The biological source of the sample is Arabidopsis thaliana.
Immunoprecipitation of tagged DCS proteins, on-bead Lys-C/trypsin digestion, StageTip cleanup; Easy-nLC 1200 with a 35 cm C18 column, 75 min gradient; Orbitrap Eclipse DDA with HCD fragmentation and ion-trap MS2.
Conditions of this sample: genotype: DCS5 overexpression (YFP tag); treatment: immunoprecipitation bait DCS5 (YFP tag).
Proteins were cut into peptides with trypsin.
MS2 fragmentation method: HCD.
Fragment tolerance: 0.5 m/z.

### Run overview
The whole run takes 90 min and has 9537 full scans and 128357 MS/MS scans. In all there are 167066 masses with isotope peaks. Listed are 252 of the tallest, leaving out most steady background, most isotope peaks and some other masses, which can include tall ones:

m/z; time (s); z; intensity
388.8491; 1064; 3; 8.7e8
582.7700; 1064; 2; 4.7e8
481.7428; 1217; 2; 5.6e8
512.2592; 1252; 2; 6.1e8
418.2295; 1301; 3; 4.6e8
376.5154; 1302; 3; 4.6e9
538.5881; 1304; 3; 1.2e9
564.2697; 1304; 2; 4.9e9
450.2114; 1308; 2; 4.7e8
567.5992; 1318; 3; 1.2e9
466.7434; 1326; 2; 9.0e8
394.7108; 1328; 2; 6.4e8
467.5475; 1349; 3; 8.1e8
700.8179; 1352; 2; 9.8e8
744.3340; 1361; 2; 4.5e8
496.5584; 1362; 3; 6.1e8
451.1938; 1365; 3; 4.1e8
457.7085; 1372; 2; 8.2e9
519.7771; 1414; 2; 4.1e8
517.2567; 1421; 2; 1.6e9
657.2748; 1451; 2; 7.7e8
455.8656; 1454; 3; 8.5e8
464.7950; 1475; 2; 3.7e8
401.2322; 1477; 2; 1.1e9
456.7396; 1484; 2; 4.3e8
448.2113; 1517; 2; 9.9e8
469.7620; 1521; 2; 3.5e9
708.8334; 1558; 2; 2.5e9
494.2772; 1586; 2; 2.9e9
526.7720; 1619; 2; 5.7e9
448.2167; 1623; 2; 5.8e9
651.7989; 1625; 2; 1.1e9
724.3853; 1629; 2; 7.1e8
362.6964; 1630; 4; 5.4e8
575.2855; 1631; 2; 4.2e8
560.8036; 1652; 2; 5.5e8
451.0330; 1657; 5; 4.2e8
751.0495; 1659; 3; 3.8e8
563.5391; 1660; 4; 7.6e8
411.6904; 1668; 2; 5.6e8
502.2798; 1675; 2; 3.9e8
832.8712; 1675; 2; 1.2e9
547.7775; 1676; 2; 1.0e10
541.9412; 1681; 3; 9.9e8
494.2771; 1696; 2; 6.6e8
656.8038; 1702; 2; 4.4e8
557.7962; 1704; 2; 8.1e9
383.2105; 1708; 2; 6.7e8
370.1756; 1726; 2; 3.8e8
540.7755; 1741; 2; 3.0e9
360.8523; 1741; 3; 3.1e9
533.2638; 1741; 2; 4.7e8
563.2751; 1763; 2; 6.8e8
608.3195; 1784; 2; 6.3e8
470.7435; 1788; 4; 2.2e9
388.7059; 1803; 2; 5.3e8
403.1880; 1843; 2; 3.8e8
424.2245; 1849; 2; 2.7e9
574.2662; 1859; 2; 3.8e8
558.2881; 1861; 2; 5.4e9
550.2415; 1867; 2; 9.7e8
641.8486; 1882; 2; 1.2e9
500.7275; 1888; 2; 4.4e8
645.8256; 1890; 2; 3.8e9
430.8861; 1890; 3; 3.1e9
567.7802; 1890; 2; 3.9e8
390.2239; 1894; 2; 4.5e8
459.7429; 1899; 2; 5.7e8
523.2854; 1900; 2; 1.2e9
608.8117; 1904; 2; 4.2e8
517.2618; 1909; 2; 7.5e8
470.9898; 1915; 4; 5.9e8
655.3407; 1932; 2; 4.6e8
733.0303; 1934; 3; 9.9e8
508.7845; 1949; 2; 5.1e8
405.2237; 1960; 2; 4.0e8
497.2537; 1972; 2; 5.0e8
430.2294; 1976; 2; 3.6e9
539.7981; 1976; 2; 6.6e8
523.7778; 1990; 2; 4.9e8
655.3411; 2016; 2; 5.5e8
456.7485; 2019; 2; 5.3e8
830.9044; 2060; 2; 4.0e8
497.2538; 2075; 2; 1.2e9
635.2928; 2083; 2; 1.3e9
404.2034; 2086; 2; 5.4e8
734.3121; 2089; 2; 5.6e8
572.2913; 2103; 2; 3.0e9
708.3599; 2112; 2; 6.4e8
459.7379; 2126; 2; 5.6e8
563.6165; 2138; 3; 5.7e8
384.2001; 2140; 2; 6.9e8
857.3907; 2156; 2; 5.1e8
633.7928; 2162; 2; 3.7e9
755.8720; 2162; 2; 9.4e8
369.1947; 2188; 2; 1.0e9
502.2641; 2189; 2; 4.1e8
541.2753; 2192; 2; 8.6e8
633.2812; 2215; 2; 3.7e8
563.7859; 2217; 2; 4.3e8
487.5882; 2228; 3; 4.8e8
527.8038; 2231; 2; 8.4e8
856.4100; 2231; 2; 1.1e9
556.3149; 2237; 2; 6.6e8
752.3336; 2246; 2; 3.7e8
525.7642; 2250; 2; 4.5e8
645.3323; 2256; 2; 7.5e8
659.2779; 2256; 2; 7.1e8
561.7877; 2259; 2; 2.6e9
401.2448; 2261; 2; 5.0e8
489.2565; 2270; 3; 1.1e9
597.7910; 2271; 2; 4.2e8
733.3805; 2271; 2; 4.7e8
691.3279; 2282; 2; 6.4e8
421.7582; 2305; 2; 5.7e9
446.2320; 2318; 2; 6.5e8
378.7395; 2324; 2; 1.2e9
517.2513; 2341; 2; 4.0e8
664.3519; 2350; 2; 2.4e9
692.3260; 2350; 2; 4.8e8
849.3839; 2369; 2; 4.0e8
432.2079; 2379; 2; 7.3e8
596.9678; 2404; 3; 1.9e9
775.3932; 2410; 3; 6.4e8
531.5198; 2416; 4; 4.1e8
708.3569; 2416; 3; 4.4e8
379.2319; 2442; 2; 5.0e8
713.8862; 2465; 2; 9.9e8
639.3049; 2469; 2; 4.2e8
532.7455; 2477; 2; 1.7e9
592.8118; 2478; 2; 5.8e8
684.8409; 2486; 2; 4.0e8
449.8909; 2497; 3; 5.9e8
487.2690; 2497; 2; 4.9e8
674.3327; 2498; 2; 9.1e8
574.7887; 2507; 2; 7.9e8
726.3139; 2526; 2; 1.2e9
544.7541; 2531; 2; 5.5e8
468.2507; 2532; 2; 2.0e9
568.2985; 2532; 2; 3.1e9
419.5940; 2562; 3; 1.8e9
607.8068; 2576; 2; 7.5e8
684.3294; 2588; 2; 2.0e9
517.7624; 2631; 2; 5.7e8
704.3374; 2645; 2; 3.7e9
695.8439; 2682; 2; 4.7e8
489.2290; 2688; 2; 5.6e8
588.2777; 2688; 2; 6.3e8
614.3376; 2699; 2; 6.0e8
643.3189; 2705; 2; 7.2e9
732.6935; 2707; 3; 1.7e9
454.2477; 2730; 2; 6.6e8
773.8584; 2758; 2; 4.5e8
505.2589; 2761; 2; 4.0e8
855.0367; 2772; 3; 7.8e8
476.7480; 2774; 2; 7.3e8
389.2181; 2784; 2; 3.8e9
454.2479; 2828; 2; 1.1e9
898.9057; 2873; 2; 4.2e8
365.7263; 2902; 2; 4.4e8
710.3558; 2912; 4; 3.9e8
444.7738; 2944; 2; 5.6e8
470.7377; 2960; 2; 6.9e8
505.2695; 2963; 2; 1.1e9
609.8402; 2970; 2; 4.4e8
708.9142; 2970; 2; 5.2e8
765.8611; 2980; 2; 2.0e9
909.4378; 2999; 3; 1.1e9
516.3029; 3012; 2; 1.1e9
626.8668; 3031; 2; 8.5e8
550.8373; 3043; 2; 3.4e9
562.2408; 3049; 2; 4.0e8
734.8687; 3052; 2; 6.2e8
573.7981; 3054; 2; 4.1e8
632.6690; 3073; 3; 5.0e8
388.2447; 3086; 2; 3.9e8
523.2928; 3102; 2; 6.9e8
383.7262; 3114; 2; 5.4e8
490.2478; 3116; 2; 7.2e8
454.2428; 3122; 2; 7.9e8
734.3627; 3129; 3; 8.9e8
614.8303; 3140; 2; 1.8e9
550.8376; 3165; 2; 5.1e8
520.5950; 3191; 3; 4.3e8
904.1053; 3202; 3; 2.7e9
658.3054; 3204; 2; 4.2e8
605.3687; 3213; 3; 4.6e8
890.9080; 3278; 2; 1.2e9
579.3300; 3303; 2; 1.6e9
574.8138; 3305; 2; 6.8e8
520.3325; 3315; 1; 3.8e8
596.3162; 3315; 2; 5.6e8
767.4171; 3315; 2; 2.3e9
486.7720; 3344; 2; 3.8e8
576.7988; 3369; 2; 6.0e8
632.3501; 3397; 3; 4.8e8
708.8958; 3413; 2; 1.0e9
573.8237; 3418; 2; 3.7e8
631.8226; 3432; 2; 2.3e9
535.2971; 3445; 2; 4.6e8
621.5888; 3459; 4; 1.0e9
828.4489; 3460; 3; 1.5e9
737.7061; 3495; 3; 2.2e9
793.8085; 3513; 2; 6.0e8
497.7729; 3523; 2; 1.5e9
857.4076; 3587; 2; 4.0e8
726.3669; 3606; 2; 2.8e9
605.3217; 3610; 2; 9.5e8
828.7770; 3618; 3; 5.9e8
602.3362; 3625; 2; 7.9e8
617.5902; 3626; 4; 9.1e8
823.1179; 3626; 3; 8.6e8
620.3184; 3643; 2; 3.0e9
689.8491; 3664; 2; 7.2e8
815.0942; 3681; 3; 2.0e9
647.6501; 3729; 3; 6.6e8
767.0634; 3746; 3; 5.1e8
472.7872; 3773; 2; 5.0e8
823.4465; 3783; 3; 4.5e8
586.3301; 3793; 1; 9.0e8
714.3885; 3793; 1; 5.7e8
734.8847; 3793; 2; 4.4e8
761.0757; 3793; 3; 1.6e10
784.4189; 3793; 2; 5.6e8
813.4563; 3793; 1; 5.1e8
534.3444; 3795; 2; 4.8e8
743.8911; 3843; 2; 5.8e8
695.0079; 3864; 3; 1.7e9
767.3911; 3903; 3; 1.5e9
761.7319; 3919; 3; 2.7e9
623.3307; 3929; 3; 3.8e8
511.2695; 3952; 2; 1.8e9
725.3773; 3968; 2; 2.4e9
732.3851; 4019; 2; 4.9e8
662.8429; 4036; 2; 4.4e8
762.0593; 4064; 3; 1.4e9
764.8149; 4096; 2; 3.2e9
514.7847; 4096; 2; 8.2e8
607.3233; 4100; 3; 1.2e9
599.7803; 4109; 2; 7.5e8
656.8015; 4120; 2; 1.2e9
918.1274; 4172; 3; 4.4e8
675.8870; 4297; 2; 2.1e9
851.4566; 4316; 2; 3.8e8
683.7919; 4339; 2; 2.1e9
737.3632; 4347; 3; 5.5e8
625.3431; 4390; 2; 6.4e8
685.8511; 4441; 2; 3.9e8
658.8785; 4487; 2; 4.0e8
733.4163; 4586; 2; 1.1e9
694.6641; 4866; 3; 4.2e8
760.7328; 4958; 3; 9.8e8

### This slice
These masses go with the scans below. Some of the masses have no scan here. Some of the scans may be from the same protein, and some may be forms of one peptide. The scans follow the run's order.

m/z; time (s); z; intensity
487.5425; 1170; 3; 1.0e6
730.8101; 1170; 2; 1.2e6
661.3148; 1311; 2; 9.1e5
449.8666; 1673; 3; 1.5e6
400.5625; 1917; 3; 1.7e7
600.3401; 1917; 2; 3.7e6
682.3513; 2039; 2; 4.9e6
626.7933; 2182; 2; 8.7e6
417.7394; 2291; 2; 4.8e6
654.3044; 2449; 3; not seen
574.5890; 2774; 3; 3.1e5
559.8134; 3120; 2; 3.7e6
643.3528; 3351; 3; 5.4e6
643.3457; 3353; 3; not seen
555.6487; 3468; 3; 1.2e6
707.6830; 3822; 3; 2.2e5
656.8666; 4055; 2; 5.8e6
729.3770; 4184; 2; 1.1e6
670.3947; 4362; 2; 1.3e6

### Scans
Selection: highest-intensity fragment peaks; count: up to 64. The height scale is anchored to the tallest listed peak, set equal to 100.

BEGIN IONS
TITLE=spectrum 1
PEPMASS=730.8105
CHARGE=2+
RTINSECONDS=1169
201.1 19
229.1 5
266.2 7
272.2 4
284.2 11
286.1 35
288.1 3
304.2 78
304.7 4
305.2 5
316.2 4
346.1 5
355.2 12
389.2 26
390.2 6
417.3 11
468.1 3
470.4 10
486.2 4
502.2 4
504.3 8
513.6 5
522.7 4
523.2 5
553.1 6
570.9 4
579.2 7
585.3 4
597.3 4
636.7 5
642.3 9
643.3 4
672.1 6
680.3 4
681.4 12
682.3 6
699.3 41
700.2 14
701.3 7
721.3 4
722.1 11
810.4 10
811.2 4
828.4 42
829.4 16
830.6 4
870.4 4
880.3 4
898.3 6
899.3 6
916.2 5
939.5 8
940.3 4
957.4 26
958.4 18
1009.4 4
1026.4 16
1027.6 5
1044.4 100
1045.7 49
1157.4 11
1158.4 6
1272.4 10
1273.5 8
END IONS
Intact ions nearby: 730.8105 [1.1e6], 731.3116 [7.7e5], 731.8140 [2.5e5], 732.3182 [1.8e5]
Interpretation: TSDISEEGGDDAHK (0.99)
From: phosphoenolpyruvate carboxylase (AT9943_LOCUS9249, A0A7G2EJX0)
Peak labels: y2-H2O at 266.2, y2 at 284.2, b3-H2O at 286.1, b3 at 304.2, y3 at 355.2, a4 at 389.2, b4 at 417.3, y4 at 470.4, b5-H2O at 486.2, b5 at 504.3, y5 at 585.3, y6 at 642.3, y6 iso1 at 643.3, y7-H2O at 681.4, y7 at 699.3, y7 iso1 at 700.2, precursor-H2O 2+ at 722.1, y8-H2O at 810.4, y8-H2O iso1 at 811.2, y8 at 828.4, y8 iso1 at 829.4, y9-H2O at 939.5, y9 at 957.4, y9 iso1 at 958.4, y10-H2O at 1026.4, y10 at 1044.4, y11 at 1157.4, y11 iso1 at 1158.4, y12 at 1272.4, y12 iso1 at 1273.5

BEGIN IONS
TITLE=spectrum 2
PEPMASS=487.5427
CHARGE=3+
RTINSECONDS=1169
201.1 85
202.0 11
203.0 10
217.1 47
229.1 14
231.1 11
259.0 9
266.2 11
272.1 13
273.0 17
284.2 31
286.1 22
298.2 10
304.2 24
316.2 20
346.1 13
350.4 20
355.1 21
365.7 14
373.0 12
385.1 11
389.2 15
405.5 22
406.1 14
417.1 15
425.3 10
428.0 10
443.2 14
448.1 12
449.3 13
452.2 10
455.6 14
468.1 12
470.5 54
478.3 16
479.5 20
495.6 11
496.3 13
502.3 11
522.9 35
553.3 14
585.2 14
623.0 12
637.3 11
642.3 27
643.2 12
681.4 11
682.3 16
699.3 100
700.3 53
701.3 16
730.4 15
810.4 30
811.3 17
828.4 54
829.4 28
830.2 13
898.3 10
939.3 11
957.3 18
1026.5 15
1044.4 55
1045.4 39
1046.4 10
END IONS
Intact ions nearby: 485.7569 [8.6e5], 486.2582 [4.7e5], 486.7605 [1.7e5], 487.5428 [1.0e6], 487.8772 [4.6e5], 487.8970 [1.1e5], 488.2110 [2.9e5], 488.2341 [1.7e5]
The same neutral mass as scan 1, at another charge and at about the same time. The peaks in common include scan 1's y2, y3, y5, y6, y7, y8, y9 and y10.
Interpretation: TSDISEEGGDDAHK (0.99)
From: phosphoenolpyruvate carboxylase (AT9943_LOCUS9249, A0A7G2EJX0)
Peak labels: y2-H2O at 266.2, y2 at 284.2, b3-H2O at 286.1, b3 at 304.2, y7 2+ at 350.4, y3 at 355.1, a4 at 389.2, b4 at 417.1, y4-H2O at 452.2, y9 2+ at 479.5, b10 2+ at 496.3, y10 2+ at 522.9, y5 at 585.2, y6 at 642.3, y6 iso1 at 643.2, y7 at 699.3, y7 iso1 at 700.3, y8 at 828.4, y8 iso1 at 829.4, y9 at 957.3, y10 at 1044.4, y10 iso1 at 1045.4

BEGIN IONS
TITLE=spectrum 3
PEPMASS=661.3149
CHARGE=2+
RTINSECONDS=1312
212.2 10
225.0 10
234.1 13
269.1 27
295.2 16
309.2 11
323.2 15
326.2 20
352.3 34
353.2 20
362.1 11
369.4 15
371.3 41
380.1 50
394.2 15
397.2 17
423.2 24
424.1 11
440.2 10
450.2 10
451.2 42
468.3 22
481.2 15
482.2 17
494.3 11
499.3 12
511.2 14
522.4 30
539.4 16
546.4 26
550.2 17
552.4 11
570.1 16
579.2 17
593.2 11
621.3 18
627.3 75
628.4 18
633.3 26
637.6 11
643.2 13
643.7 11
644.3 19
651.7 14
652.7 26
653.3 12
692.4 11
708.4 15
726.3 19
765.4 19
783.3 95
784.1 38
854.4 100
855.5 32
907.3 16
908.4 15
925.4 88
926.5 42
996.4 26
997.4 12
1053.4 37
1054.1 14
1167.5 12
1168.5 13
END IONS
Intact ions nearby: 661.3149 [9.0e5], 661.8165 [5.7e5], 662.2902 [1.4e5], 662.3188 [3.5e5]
Interpretation: GPNGAAAGVGAQHSQ (0.99)
From: Pyruvate dehydrogenase E1 component subunit beta-1, mitochondrial (PDH2, Q38799)
Peak labels: y2 at 234.1, b3 at 269.1, b4 at 326.2, y3 at 371.3, b5-NH3 at 380.1, b5 at 397.2, a6 at 440.2, b6-H2O at 450.2, b6-NH3 at 451.2, b6 at 468.3, y4-H2O at 481.2, y4 at 499.3, a7 at 511.2, b7 at 539.4, y5 at 570.1, b8-NH3 at 579.2, y6 at 627.3, y6 iso1 at 628.4, y7 at 726.3, y8-H2O at 765.4, y8 at 783.3, y8 iso1 at 784.1, y9 at 854.4, y9 iso1 at 855.5, y10 at 925.4, y10 iso1 at 926.5, y11 at 996.4, y11 iso1 at 997.4, y12 at 1053.4, y13 at 1167.5

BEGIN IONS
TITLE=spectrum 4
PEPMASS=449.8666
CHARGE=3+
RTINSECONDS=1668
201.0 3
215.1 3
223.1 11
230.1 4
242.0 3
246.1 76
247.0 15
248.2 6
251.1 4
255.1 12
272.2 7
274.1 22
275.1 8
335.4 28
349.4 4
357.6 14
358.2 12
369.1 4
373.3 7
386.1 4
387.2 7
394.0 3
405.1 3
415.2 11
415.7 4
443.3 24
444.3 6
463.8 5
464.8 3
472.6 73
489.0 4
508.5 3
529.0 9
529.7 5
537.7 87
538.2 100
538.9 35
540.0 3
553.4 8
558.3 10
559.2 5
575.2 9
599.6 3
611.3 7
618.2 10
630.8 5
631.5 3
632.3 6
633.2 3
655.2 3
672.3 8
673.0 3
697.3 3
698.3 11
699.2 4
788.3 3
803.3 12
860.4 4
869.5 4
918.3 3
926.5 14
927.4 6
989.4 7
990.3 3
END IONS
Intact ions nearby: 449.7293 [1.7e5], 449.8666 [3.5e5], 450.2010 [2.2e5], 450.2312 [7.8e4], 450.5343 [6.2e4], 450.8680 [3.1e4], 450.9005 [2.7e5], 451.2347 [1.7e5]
Interpretation: SWMGGDRDGNPR (0.99)
From: phosphoenolpyruvate carboxylase (AT9943_LOCUS9249, A0A7G2EJX0) (or a close relative)
Peak labels: a2 at 246.1, y2-NH3 at 255.1, y2 at 272.2, b2 at 274.1, y6 2+ at 357.6, y3 at 386.1, b3 at 405.1, y7 2+ at 415.2, y4 at 443.3, y4 iso1 at 444.3, y9 2+ at 472.6, y10 2+ at 538.2, y5 at 558.3, y11 2+ at 630.8, y9-NH3 at 926.5, y9-NH3 iso1 at 927.4

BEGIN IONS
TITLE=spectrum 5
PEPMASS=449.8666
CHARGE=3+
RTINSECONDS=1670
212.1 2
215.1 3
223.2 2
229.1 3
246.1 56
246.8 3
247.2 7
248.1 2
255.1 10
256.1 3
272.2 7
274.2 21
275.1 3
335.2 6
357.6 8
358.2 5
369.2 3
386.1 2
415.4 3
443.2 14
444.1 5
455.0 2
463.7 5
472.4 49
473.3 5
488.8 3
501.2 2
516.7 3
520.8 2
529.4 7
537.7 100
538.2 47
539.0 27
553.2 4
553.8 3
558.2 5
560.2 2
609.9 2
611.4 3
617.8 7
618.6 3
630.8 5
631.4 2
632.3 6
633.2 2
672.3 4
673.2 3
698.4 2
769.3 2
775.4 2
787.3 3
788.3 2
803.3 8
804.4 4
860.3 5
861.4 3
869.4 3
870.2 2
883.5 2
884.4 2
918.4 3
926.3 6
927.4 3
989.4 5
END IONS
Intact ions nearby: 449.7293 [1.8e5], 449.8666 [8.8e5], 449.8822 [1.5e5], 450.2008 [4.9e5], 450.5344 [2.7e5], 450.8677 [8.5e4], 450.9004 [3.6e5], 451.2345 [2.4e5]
Same precursor as scan 4 and at about the same time. The peaks in common include that scan's b2, y2, y3, y4, y5, y9 2+, y10 2+ and y11 2+.
Interpretation: SWMGGDRDGNPR (0.99)
From: phosphoenolpyruvate carboxylase (AT9943_LOCUS9249, A0A7G2EJX0) (or a close relative)
Peak labels: a2 at 246.1, y2-NH3 at 255.1, y2 at 272.2, b2 at 274.2, y3 at 386.1, y4 at 443.2, y4 iso1 at 444.1, y9 2+ at 472.4, y10 2+ at 537.7, b10 2+ at 539.0, y5 at 558.2, y11 2+ at 630.8

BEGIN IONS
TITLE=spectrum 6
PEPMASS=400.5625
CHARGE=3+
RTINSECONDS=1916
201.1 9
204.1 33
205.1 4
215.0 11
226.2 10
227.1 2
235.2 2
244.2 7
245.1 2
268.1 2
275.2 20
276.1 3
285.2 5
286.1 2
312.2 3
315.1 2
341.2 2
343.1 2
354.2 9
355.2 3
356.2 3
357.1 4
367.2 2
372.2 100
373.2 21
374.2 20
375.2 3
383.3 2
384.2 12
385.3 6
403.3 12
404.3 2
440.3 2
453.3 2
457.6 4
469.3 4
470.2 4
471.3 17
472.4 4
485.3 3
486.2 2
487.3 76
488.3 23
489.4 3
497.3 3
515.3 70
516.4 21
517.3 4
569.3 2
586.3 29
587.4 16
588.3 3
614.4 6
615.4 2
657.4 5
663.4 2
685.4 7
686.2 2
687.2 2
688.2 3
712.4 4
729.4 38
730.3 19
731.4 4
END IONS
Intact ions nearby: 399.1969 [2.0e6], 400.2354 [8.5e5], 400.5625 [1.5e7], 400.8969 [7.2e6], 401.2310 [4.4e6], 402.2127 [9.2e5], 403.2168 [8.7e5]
Interpretation: RTGSIVDVPAGK (0.90); else RQSDKPLVEK (0.05)
The fragments do not clearly separate these candidates.
From: ATP synthase subunit alpha, mitochondrial (ATPA, P92549)
Peak labels (first sequence): y2 at 204.1, y3 at 275.2, b3 at 315.1, y4-H2O at 354.2, y4 at 372.2, y4 iso1 at 373.2, b4-H2O at 384.2, y5-H2O at 453.3, y5 at 471.3, y5 iso1 at 472.4, a5 at 487.3, b5-H2O at 497.3, b5 at 515.3, b5 iso1 at 516.4, y6 at 586.3, b6 at 614.4, b6 iso1 at 615.4, y7 at 685.4, y7 iso1 at 686.2, b7 at 729.4, b7 iso1 at 730.3

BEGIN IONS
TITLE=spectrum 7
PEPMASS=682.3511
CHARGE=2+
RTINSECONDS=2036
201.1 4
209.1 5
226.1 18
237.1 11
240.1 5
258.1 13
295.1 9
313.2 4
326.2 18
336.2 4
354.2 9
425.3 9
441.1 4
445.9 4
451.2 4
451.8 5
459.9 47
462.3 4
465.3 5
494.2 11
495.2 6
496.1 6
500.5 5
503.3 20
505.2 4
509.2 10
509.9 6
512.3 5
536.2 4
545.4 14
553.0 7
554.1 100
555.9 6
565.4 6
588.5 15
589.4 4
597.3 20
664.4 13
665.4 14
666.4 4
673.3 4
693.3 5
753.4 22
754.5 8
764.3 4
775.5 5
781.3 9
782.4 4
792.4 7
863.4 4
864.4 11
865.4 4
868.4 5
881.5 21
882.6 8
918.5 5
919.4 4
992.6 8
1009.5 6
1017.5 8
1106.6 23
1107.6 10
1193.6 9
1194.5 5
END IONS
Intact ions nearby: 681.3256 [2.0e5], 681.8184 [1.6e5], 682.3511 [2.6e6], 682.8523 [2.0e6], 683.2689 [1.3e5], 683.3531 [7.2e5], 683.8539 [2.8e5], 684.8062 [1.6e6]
Interpretation: VASPQQAQEVHVA (0.99)
From: Triosephosphate isomerase, chloroplastic (TIM, Q9SKP6)
Peak labels: b3-H2O at 240.1, b3 at 258.1, y3 at 326.2, y4 at 425.3, b5-H2O at 465.3, y5-H2O at 536.2, y10 2+ at 554.1, b11 2+ or y11-H2O 2+ at 588.5, y11 2+ at 597.3, b7-H2O or y6-H2O at 664.4, b7-NH3 or y6-NH3 at 665.4, precursor-H2O 2+ at 673.3, y7 at 753.4, y7 iso1 at 754.5, b8-H2O at 792.4, y8-H2O at 863.4, y8-NH3 at 864.4, y8-NH3 iso1 at 865.4, y8 at 881.5, y8 iso1 at 882.6, y9 at 1009.5, y10 at 1106.6, y10 iso1 at 1107.6, y11 at 1193.6, y11 iso1 at 1194.5

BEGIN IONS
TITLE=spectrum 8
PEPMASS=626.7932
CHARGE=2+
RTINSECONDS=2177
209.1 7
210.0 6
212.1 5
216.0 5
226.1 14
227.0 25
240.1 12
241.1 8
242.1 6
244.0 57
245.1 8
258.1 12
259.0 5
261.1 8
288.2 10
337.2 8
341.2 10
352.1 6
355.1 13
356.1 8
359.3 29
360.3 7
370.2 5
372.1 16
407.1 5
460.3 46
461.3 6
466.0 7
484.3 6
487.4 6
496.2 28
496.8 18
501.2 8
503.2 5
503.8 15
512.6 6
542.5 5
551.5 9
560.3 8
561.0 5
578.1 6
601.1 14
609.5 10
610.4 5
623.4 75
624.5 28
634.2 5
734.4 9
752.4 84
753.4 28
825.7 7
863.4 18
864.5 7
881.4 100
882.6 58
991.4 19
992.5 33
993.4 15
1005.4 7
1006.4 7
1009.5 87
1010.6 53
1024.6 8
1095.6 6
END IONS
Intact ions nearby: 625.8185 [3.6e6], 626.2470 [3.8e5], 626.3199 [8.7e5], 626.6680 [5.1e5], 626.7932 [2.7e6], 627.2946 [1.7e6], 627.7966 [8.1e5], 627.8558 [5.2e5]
Interpretation: DQQEEYTALR (0.99)
From: Small ribosomal subunit protein uS2c (rps2, P56797)
Peak labels: a2 at 216.0, b2-H2O at 226.1, b2-NH3 at 227.0, b2 at 244.0, y2 at 288.2, y3-H2O at 341.2, b3-NH3 at 355.1, y3 at 359.3, y3 iso1 at 360.3, b3 at 372.1, y4 at 460.3, y4 iso1 at 461.3, b4-NH3 at 484.3, b4 at 501.2, y9-H2O 2+ at 560.3, y5 at 623.4, y5 iso1 at 624.5, y6-H2O at 734.4, y6 at 752.4, y6 iso1 at 753.4, y7-H2O at 863.4, y7 at 881.4, y7 iso1 at 882.6, y8-H2O at 991.4, y8-NH3 at 992.5, y8-NH3 iso1 at 993.4, y8 at 1009.5, y8 iso1 at 1010.6

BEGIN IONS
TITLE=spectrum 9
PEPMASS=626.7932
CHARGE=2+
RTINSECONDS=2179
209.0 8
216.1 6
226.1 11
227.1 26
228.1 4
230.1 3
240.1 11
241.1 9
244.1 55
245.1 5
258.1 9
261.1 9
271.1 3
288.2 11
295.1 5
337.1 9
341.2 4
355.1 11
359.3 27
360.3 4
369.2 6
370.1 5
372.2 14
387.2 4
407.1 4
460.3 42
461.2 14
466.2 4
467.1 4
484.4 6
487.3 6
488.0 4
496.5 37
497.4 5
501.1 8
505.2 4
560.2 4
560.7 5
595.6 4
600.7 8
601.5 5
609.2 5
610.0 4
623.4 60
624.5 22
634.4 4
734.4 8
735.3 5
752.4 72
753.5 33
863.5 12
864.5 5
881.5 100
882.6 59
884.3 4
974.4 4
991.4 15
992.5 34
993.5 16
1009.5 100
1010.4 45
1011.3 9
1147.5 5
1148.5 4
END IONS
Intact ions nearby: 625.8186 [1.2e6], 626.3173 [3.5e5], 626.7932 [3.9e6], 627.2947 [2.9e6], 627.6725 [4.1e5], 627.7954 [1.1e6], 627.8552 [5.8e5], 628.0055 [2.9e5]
Same precursor as scan 8 and at about the same time. Recurring here: that scan's b4, y2, y3, y4, y5, y6, y7 and y8.
Interpretation: DQQEEYTALR (0.99)
From: Small ribosomal subunit protein uS2c (rps2, P56797)
Peak labels: a2 at 216.1, b2-H2O at 226.1, b2-NH3 at 227.1, b2 at 244.1, y2-NH3 at 271.1, y2 at 288.2, y3-H2O at 341.2, b3-NH3 at 355.1, y3 at 359.3, y3 iso1 at 360.3, b3 at 372.2, y4 at 460.3, y4 iso1 at 461.2, y8-H2O 2+ at 496.5, b4 at 501.1, y5 at 623.4, y5 iso1 at 624.5, y6-H2O at 734.4, y6 at 752.4, y6 iso1 at 753.5, y7-H2O at 863.5, y7 at 881.5, y7 iso1 at 882.6, y8-H2O at 991.4, y8-NH3 at 992.5, y8-NH3 iso1 at 993.5, y8 at 1009.5, y8 iso1 at 1010.4

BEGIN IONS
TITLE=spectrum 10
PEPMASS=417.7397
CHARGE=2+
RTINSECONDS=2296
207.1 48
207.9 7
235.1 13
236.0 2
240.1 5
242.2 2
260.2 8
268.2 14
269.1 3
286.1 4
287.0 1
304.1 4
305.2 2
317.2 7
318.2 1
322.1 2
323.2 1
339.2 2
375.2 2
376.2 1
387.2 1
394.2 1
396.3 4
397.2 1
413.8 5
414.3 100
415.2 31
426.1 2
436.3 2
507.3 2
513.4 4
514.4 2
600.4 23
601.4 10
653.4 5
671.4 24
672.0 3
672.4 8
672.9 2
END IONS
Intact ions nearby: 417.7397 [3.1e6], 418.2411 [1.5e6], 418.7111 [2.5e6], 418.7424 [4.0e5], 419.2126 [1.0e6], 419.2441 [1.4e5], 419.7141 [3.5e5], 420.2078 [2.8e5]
Interpretation: YASVPGLK (0.99)
From: Pyruvate dehydrogenase E1 component subunit beta-1, mitochondrial (PDH2, Q38799)
Peak labels: a2 at 207.1, b2 at 235.1, y2-H2O at 242.2, y2 at 260.2, b3-H2O at 304.1, y3 at 317.2, b3 at 322.1, y4-H2O at 396.3, y4 at 414.3, y4 iso1 at 415.2, y5 at 513.4, y5 iso1 at 514.4, y6 at 600.4, y6 iso1 at 601.4, y7-H2O at 653.4, y7 at 671.4

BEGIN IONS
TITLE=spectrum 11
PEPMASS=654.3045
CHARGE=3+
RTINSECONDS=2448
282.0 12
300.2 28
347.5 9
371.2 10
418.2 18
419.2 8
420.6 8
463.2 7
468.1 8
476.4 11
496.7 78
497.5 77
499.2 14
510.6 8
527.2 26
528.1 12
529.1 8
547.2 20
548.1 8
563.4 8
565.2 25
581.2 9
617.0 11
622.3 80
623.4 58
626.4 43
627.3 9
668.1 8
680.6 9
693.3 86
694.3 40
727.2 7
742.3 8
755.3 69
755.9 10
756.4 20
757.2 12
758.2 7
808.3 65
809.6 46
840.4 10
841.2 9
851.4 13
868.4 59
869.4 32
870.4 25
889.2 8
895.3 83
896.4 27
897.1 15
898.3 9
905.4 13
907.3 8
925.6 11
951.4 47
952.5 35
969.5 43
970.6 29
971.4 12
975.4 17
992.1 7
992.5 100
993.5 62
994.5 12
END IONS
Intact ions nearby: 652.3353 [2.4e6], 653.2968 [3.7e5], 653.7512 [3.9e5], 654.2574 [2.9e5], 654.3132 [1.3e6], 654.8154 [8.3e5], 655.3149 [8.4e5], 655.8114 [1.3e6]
Interpretation: SSTNHVELTPSDAGFQDR (0.99)
From: Replication factor C subunit 3 (RFC3, Q8VXX4)
Peak labels: y3 at 418.2, b9-H2O 2+ at 476.4, y9 2+ at 496.7, a5 at 499.2, b5 at 527.2, b5 iso1 at 528.1, y10 2+ or y4-H2O at 547.2, y4 at 565.2, y5 at 622.3, y12 2+ at 668.1, y6 at 693.3, y6 iso1 at 694.3, a7 at 727.2, b7 at 755.3, y7 at 808.3, a8 at 840.4, b8-NH3 at 851.4, b8 at 868.4, b8 iso1 at 869.4, y8 at 895.3, y8 iso1 at 896.4, b9 at 969.5, b9 iso1 at 970.6, y9-NH3 at 975.4, y9 at 992.5, y9 iso1 at 993.5

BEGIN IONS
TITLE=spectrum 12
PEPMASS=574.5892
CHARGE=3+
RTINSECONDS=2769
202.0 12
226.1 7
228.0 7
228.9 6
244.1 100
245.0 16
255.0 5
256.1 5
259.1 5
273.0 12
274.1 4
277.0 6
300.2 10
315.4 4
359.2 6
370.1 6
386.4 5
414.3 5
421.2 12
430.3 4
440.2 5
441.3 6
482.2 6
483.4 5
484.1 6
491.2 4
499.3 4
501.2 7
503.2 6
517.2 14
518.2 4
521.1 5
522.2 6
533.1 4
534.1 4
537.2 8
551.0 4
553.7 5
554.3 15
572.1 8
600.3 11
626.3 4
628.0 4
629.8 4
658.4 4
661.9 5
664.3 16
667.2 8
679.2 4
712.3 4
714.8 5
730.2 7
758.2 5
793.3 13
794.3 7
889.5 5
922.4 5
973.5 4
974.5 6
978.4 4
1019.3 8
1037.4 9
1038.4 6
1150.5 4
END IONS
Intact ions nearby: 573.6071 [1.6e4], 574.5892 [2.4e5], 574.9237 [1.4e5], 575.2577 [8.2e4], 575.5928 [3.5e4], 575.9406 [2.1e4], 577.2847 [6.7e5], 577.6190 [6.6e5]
Interpretation: DALNSAIDEEM(+15.99)SADPK (0.99)
From: Pyruvate dehydrogenase E1 component subunit beta-1, mitochondrial (PDH2, Q38799)
Peak labels: y2-H2O at 226.1, y2 at 244.1, y5 2+ at 259.1, b3 at 300.2, y3 at 359.2, b4 at 414.3, y4 at 430.3, y5-H2O at 499.3, b5 at 501.2, y5 at 517.2, y5 iso1 at 518.2, b6-H2O at 554.3, y6 at 664.3, b7-H2O at 667.2, y7 at 793.3, y7 iso1 at 794.3, y8 at 922.4, y9-H2O at 1019.3, y9 at 1037.4, y9 iso1 at 1038.4, y10 at 1150.5

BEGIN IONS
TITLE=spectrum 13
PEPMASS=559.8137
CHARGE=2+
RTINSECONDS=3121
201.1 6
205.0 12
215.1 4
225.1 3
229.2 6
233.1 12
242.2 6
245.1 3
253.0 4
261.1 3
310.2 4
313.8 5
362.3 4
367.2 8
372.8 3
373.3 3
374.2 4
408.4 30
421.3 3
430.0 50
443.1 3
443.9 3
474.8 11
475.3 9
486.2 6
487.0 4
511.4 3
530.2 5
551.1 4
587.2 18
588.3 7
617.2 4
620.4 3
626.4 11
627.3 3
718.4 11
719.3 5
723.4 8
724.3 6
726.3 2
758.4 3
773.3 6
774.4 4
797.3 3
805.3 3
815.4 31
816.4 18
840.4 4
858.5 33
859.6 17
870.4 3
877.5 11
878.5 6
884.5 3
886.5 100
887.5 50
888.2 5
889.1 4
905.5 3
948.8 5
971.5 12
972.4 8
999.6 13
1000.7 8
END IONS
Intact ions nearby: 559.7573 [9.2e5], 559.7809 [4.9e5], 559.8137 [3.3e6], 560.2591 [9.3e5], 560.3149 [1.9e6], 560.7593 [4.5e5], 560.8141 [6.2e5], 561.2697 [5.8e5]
Interpretation: LQLRDPYIT (0.98)
From: phosphoenolpyruvate carboxylase (AT9943_LOCUS9249, A0A7G2EJX0)
Peak labels: y2-H2O at 215.1, b2-NH3 at 225.1, y2 at 233.1, b2 at 242.2, y4-H2O at 475.3, b4 at 511.4, b5 at 626.4, b5 iso1 at 627.3, b6 at 723.4, a7 at 858.5, y7 at 877.5, y7 iso1 at 878.5, b7 at 886.5, b7 iso1 at 887.5, b8 at 999.6, b8 iso1 at 1000.7

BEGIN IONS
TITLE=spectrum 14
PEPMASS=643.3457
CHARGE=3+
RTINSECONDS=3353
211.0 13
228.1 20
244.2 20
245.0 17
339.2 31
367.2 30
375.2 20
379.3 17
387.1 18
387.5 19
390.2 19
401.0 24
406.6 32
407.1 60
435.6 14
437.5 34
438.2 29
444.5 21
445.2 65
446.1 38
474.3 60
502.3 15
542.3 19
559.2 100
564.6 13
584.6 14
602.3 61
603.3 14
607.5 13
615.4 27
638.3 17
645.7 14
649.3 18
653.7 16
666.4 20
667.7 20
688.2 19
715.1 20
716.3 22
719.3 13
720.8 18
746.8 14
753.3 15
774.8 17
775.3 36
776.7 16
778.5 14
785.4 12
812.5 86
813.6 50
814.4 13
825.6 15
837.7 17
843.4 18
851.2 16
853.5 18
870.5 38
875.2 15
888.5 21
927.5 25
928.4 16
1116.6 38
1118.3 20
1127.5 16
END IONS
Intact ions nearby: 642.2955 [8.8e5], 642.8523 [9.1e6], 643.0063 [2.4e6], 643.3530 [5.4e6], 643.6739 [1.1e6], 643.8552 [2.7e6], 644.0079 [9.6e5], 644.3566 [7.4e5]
Interpretation: LLHNHGESLDPLQVLDK (0.99)
From: Vacuolar sorting protein 3 (VPS3, F4I312)
Peak labels: y3 at 375.2, b8 2+ at 445.2, y4 at 474.3, b10 2+ at 559.2, y10 2+ at 564.6, y5 at 602.3, y5 iso1 at 603.3, b11 2+ at 607.5, b5 at 615.4, y7 at 812.5, y7 iso1 at 813.6, b8 at 888.5, y8 at 927.5, y8 iso1 at 928.4, b10 at 1116.6

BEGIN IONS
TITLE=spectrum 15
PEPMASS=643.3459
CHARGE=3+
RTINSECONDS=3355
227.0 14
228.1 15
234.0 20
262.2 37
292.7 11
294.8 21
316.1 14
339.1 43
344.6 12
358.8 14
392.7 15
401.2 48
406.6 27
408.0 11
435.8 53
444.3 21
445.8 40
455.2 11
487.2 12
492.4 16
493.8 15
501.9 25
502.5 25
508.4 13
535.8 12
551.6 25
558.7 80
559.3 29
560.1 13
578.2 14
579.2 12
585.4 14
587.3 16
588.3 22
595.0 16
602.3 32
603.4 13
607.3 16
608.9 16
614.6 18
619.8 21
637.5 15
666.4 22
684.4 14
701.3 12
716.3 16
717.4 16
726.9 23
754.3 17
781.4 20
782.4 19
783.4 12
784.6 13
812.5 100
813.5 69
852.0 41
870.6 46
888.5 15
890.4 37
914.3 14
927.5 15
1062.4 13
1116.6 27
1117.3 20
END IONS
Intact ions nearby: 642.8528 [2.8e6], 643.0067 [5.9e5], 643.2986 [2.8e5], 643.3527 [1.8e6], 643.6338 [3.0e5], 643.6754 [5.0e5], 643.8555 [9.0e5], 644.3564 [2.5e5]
The same precursor as scan 14 and at about the same time. The peaks in common include that scan's b8, b10, b11 2+, y5, y7 and y8.
Interpretation: LLHNHGESLDPLQVLDK (0.99)
From: Vacuolar sorting protein 3 (VPS3, F4I312)
Peak labels: y2 at 262.2, b7 2+ at 401.2, b8-H2O 2+ at 435.8, b10 2+ at 558.7, y5 at 602.3, y5 iso1 at 603.4, b11 2+ at 607.3, precursor-H2O 3+ at 637.5, y7 at 812.5, b8 at 888.5, y8 at 927.5, b10 at 1116.6

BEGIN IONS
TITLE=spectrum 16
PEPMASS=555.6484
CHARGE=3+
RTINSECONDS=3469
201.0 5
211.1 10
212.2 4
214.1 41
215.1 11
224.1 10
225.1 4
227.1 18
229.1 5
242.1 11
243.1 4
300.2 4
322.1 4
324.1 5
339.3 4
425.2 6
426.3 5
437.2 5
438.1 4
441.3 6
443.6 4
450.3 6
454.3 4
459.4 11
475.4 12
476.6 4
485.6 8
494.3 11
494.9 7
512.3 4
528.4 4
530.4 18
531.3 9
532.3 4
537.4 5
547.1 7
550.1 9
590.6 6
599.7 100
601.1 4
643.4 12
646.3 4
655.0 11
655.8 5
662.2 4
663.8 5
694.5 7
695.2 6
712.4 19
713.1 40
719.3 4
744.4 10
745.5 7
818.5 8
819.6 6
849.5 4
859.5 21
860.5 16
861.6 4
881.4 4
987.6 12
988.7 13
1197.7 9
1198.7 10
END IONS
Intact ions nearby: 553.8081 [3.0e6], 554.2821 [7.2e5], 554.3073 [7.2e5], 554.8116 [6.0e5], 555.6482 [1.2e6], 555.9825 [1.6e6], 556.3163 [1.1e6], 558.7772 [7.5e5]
Interpretation: QLPEPIKDTLANGLR (0.99)
From: Probable plastid-lipid-associated protein 9, chloroplastic (PAP9, Q9M2P7)
Peak labels: a2 at 214.1, b2-H2O at 224.1, b2 at 242.1, b3 at 339.3, y4-H2O at 441.3, b4-H2O at 450.3, y4 at 459.4, y13 3+ at 475.4, y9 2+ at 494.3, y5 at 530.4, y5 iso1 at 531.3, y11 2+ at 599.7, y6 at 643.4, y12-H2O 2+ at 655.0, y13 2+ at 712.4, y7 at 744.4, y8 at 859.5, y9 at 987.6, y11 at 1197.7

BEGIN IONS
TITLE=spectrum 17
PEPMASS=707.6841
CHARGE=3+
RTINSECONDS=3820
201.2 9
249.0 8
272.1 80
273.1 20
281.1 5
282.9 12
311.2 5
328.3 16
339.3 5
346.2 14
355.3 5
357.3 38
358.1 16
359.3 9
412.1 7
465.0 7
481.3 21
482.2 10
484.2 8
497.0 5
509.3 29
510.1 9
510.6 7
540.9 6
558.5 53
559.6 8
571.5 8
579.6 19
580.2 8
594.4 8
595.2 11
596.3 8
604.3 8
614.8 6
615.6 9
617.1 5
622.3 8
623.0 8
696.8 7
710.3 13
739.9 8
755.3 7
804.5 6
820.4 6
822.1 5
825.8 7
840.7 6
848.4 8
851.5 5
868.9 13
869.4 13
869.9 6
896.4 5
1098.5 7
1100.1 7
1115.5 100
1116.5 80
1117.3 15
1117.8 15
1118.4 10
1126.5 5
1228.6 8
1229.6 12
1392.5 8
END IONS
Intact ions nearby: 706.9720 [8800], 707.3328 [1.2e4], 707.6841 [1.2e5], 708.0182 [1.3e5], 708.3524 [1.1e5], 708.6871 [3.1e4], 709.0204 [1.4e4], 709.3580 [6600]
Interpretation: VGDIPTFYIPGNHDIGYSR (0.99)
From: Calcineurin-like metallo-phosphoesterase superfamily protein (At1g53710, A8MQN4)
Peak labels: b3 at 272.1, y8 2+ at 481.3, y4 or b5 at 482.2, y10 2+ at 558.5, y15 3+ at 579.6, y5 at 595.2, y11 2+ at 614.8, y6 at 710.3, y15 2+ at 868.9, y10-NH3 at 1098.5, y10 at 1115.5, y10 iso1 at 1116.5, y11 at 1228.6

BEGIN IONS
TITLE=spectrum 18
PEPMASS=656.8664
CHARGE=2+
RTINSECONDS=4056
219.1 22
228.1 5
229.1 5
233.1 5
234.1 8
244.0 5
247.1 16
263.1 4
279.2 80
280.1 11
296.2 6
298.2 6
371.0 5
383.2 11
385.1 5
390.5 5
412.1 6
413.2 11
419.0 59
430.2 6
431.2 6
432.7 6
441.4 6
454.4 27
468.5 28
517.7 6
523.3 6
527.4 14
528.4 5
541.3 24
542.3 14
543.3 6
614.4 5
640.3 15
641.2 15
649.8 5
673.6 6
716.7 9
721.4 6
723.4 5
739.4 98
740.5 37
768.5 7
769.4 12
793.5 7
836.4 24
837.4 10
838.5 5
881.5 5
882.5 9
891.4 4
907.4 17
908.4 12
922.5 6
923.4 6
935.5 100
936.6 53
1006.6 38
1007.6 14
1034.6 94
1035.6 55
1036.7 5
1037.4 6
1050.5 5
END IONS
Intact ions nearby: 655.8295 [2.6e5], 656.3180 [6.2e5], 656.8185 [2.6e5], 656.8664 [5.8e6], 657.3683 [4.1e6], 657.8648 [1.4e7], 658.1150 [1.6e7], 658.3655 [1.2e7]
Interpretation: AAIRDPDPVVFL (0.99)
From: Pyruvate dehydrogenase E1 component subunit beta-1, mitochondrial (PDH2, Q38799)
Peak labels: a3 at 228.1, y2 at 279.2, b8 2+ at 419.0, b9 2+ at 468.5, b5 at 527.4, b5 iso1 at 528.4, b7-H2O at 721.4, b7 at 739.4, b7 iso1 at 740.5, y7-H2O at 768.5, b8 at 836.4, b8 iso1 at 837.4, b9 at 935.5, b9 iso1 at 936.6, b10 at 1034.6, b10 iso1 at 1035.6

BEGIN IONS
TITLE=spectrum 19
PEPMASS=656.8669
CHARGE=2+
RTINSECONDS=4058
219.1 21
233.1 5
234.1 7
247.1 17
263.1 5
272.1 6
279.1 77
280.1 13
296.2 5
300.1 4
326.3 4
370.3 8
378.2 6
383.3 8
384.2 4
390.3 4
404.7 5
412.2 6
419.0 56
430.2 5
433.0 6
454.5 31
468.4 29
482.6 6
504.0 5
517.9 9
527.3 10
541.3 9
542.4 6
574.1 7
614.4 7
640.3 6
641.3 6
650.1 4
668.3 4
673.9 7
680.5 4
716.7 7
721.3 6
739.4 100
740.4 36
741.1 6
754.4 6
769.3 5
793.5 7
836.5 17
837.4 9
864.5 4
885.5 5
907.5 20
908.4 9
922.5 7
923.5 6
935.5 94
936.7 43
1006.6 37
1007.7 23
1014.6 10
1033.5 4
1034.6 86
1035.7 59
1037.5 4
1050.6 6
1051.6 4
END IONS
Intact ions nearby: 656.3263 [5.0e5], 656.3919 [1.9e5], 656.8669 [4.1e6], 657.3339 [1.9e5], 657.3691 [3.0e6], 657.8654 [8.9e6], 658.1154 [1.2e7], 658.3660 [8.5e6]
Same precursor as scan 18 and at about the same time. Shared peaks include that scan's b5, b7, b8, b8 2+, b9, b9 2+, b10 and y2.
Interpretation: AAIRDPDPVVFL (0.99)
From: Pyruvate dehydrogenase E1 component subunit beta-1, mitochondrial (PDH2, Q38799)
Peak labels: y2 at 279.1, y3 at 378.2, b4 at 412.2, b8 2+ at 419.0, b9 2+ at 468.4, b10 2+ at 517.9, b5 at 527.3, b7-H2O at 721.3, b7 at 739.4, b7 iso1 at 740.4, b8 at 836.5, b8 iso1 at 837.4, a9 at 907.5, b9 at 935.5, b9 iso1 at 936.7, b10 at 1034.6, b10 iso1 at 1035.7

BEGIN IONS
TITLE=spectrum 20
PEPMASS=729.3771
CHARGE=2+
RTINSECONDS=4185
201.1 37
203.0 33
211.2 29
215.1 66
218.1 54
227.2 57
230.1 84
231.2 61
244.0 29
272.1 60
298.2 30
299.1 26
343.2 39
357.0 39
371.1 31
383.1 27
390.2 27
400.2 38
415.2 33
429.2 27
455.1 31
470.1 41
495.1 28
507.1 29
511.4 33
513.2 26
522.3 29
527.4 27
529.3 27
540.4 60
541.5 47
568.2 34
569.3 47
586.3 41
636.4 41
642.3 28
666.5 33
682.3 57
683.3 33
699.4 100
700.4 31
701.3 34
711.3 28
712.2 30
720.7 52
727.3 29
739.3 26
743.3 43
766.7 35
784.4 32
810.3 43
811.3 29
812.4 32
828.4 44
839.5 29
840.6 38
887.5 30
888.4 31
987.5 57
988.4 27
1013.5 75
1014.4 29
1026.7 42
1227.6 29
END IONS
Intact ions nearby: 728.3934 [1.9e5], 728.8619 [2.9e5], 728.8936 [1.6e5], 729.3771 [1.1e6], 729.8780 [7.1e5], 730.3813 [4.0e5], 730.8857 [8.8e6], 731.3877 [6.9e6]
Interpretation: TQLENLEQGVDVL (0.99)
From: DEAD-box ATP-dependent RNA helicase 50 (RH50, Q8GUG7)
Peak labels: b2 at 230.1, b3 at 343.2, b5-NH3 at 569.3, b5 at 586.3, b6 at 699.4, b6 iso1 at 700.4, precursor-H2O 2+ at 720.7, b7 at 828.4, b9 at 1013.5, b9 iso1 at 1014.4, b11 at 1227.6

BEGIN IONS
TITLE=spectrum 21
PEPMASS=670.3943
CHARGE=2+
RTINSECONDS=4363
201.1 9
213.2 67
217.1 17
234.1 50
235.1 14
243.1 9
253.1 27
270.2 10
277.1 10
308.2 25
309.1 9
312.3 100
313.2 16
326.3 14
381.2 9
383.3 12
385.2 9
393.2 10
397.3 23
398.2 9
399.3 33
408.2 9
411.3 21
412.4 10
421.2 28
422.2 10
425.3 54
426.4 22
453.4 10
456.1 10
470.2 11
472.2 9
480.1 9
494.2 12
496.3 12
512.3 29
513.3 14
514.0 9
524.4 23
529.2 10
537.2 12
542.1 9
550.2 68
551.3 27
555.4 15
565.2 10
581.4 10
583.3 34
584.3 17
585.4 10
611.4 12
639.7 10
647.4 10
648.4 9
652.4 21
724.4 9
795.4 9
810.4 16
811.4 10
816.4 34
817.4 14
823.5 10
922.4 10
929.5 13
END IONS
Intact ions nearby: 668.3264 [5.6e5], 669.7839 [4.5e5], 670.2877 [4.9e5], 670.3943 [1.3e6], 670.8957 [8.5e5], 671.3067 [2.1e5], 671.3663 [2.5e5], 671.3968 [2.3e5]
Interpretation: VIVLVPTAELASQ (0.90)
From: DEAD-box ATP-dependent RNA helicase 50 (RH50, Q8GUG7)
Peak labels: b2 at 213.2, y2-NH3 at 217.1, y2 at 234.1, b3 at 312.3, b4 at 425.3, b5 at 524.4, y8 at 816.4, y8 iso1 at 817.4

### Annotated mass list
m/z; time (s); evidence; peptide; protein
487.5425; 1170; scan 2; TSDISEEGGDDAHK; phosphoenolpyruvate carboxylase (A0A7G2EJX0)
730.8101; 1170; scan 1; TSDISEEGGDDAHK; phosphoenolpyruvate carboxylase (A0A7G2EJX0)
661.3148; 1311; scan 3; GPNGAAAGVGAQHSQ; PDH2
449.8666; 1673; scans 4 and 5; SWMGGDRDGNPR; phosphoenolpyruvate carboxylase (A0A7G2EJX0) (or a close relative)
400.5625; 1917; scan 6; RTGSIVDVPAGK; ATPA
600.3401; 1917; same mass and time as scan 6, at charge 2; RTGSIVDVPAGK; ATPA
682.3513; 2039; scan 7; VASPQQAQEVHVA; TIM
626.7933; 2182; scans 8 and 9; DQQEEYTALR; rps2
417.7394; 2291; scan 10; YASVPGLK; PDH2
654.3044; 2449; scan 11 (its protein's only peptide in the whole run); SSTNHVELTPSDAGFQDR; RFC3 (rests on one peptide)
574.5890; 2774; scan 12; DALNSAIDEEM(+15.99)SADPK; PDH2
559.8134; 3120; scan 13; LQLRDPYIT; phosphoenolpyruvate carboxylase (A0A7G2EJX0)
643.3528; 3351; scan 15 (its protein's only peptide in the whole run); LLHNHGESLDPLQVLDK; VPS3 (rests on one peptide)
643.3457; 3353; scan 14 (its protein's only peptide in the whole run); LLHNHGESLDPLQVLDK; VPS3 (rests on one peptide)
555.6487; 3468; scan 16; QLPEPIKDTLANGLR; PAP9
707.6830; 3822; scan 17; VGDIPTFYIPGNHDIGYSR; Calcineurin-like metallo-phosphoesterase superfamily protein (A8MQN4)
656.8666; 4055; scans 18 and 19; AAIRDPDPVVFL; PDH2
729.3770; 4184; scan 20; TQLENLEQGVDVL; RH50
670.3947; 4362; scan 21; VIVLVPTAELASQ; RH50

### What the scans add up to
- Scans 1, 2, 4, 5 and 13: 3 peptides of phosphoenolpyruvate carboxylase (AT9943_LOCUS9249, A0A7G2EJX0). These scans cover residues 282-293, 884-892 and 1193-1206 of its 1221 residues. 1 of the peptides could also come from a close relative.
- Scans 3, 10, 12, 18 and 19: 4 peptides of Pyruvate dehydrogenase E1 component subunit beta-1, mitochondrial (PDH2, Q38799). These scans cover residues 40-55, 149-163, 169-176 and 192-203 of its 363 residues.
- Scans 20 and 21: 2 peptides of DEAD-box ATP-dependent RNA helicase 50 (RH50, Q8GUG7). These scans cover residues 454-466 and 494-506 of its 781 residues.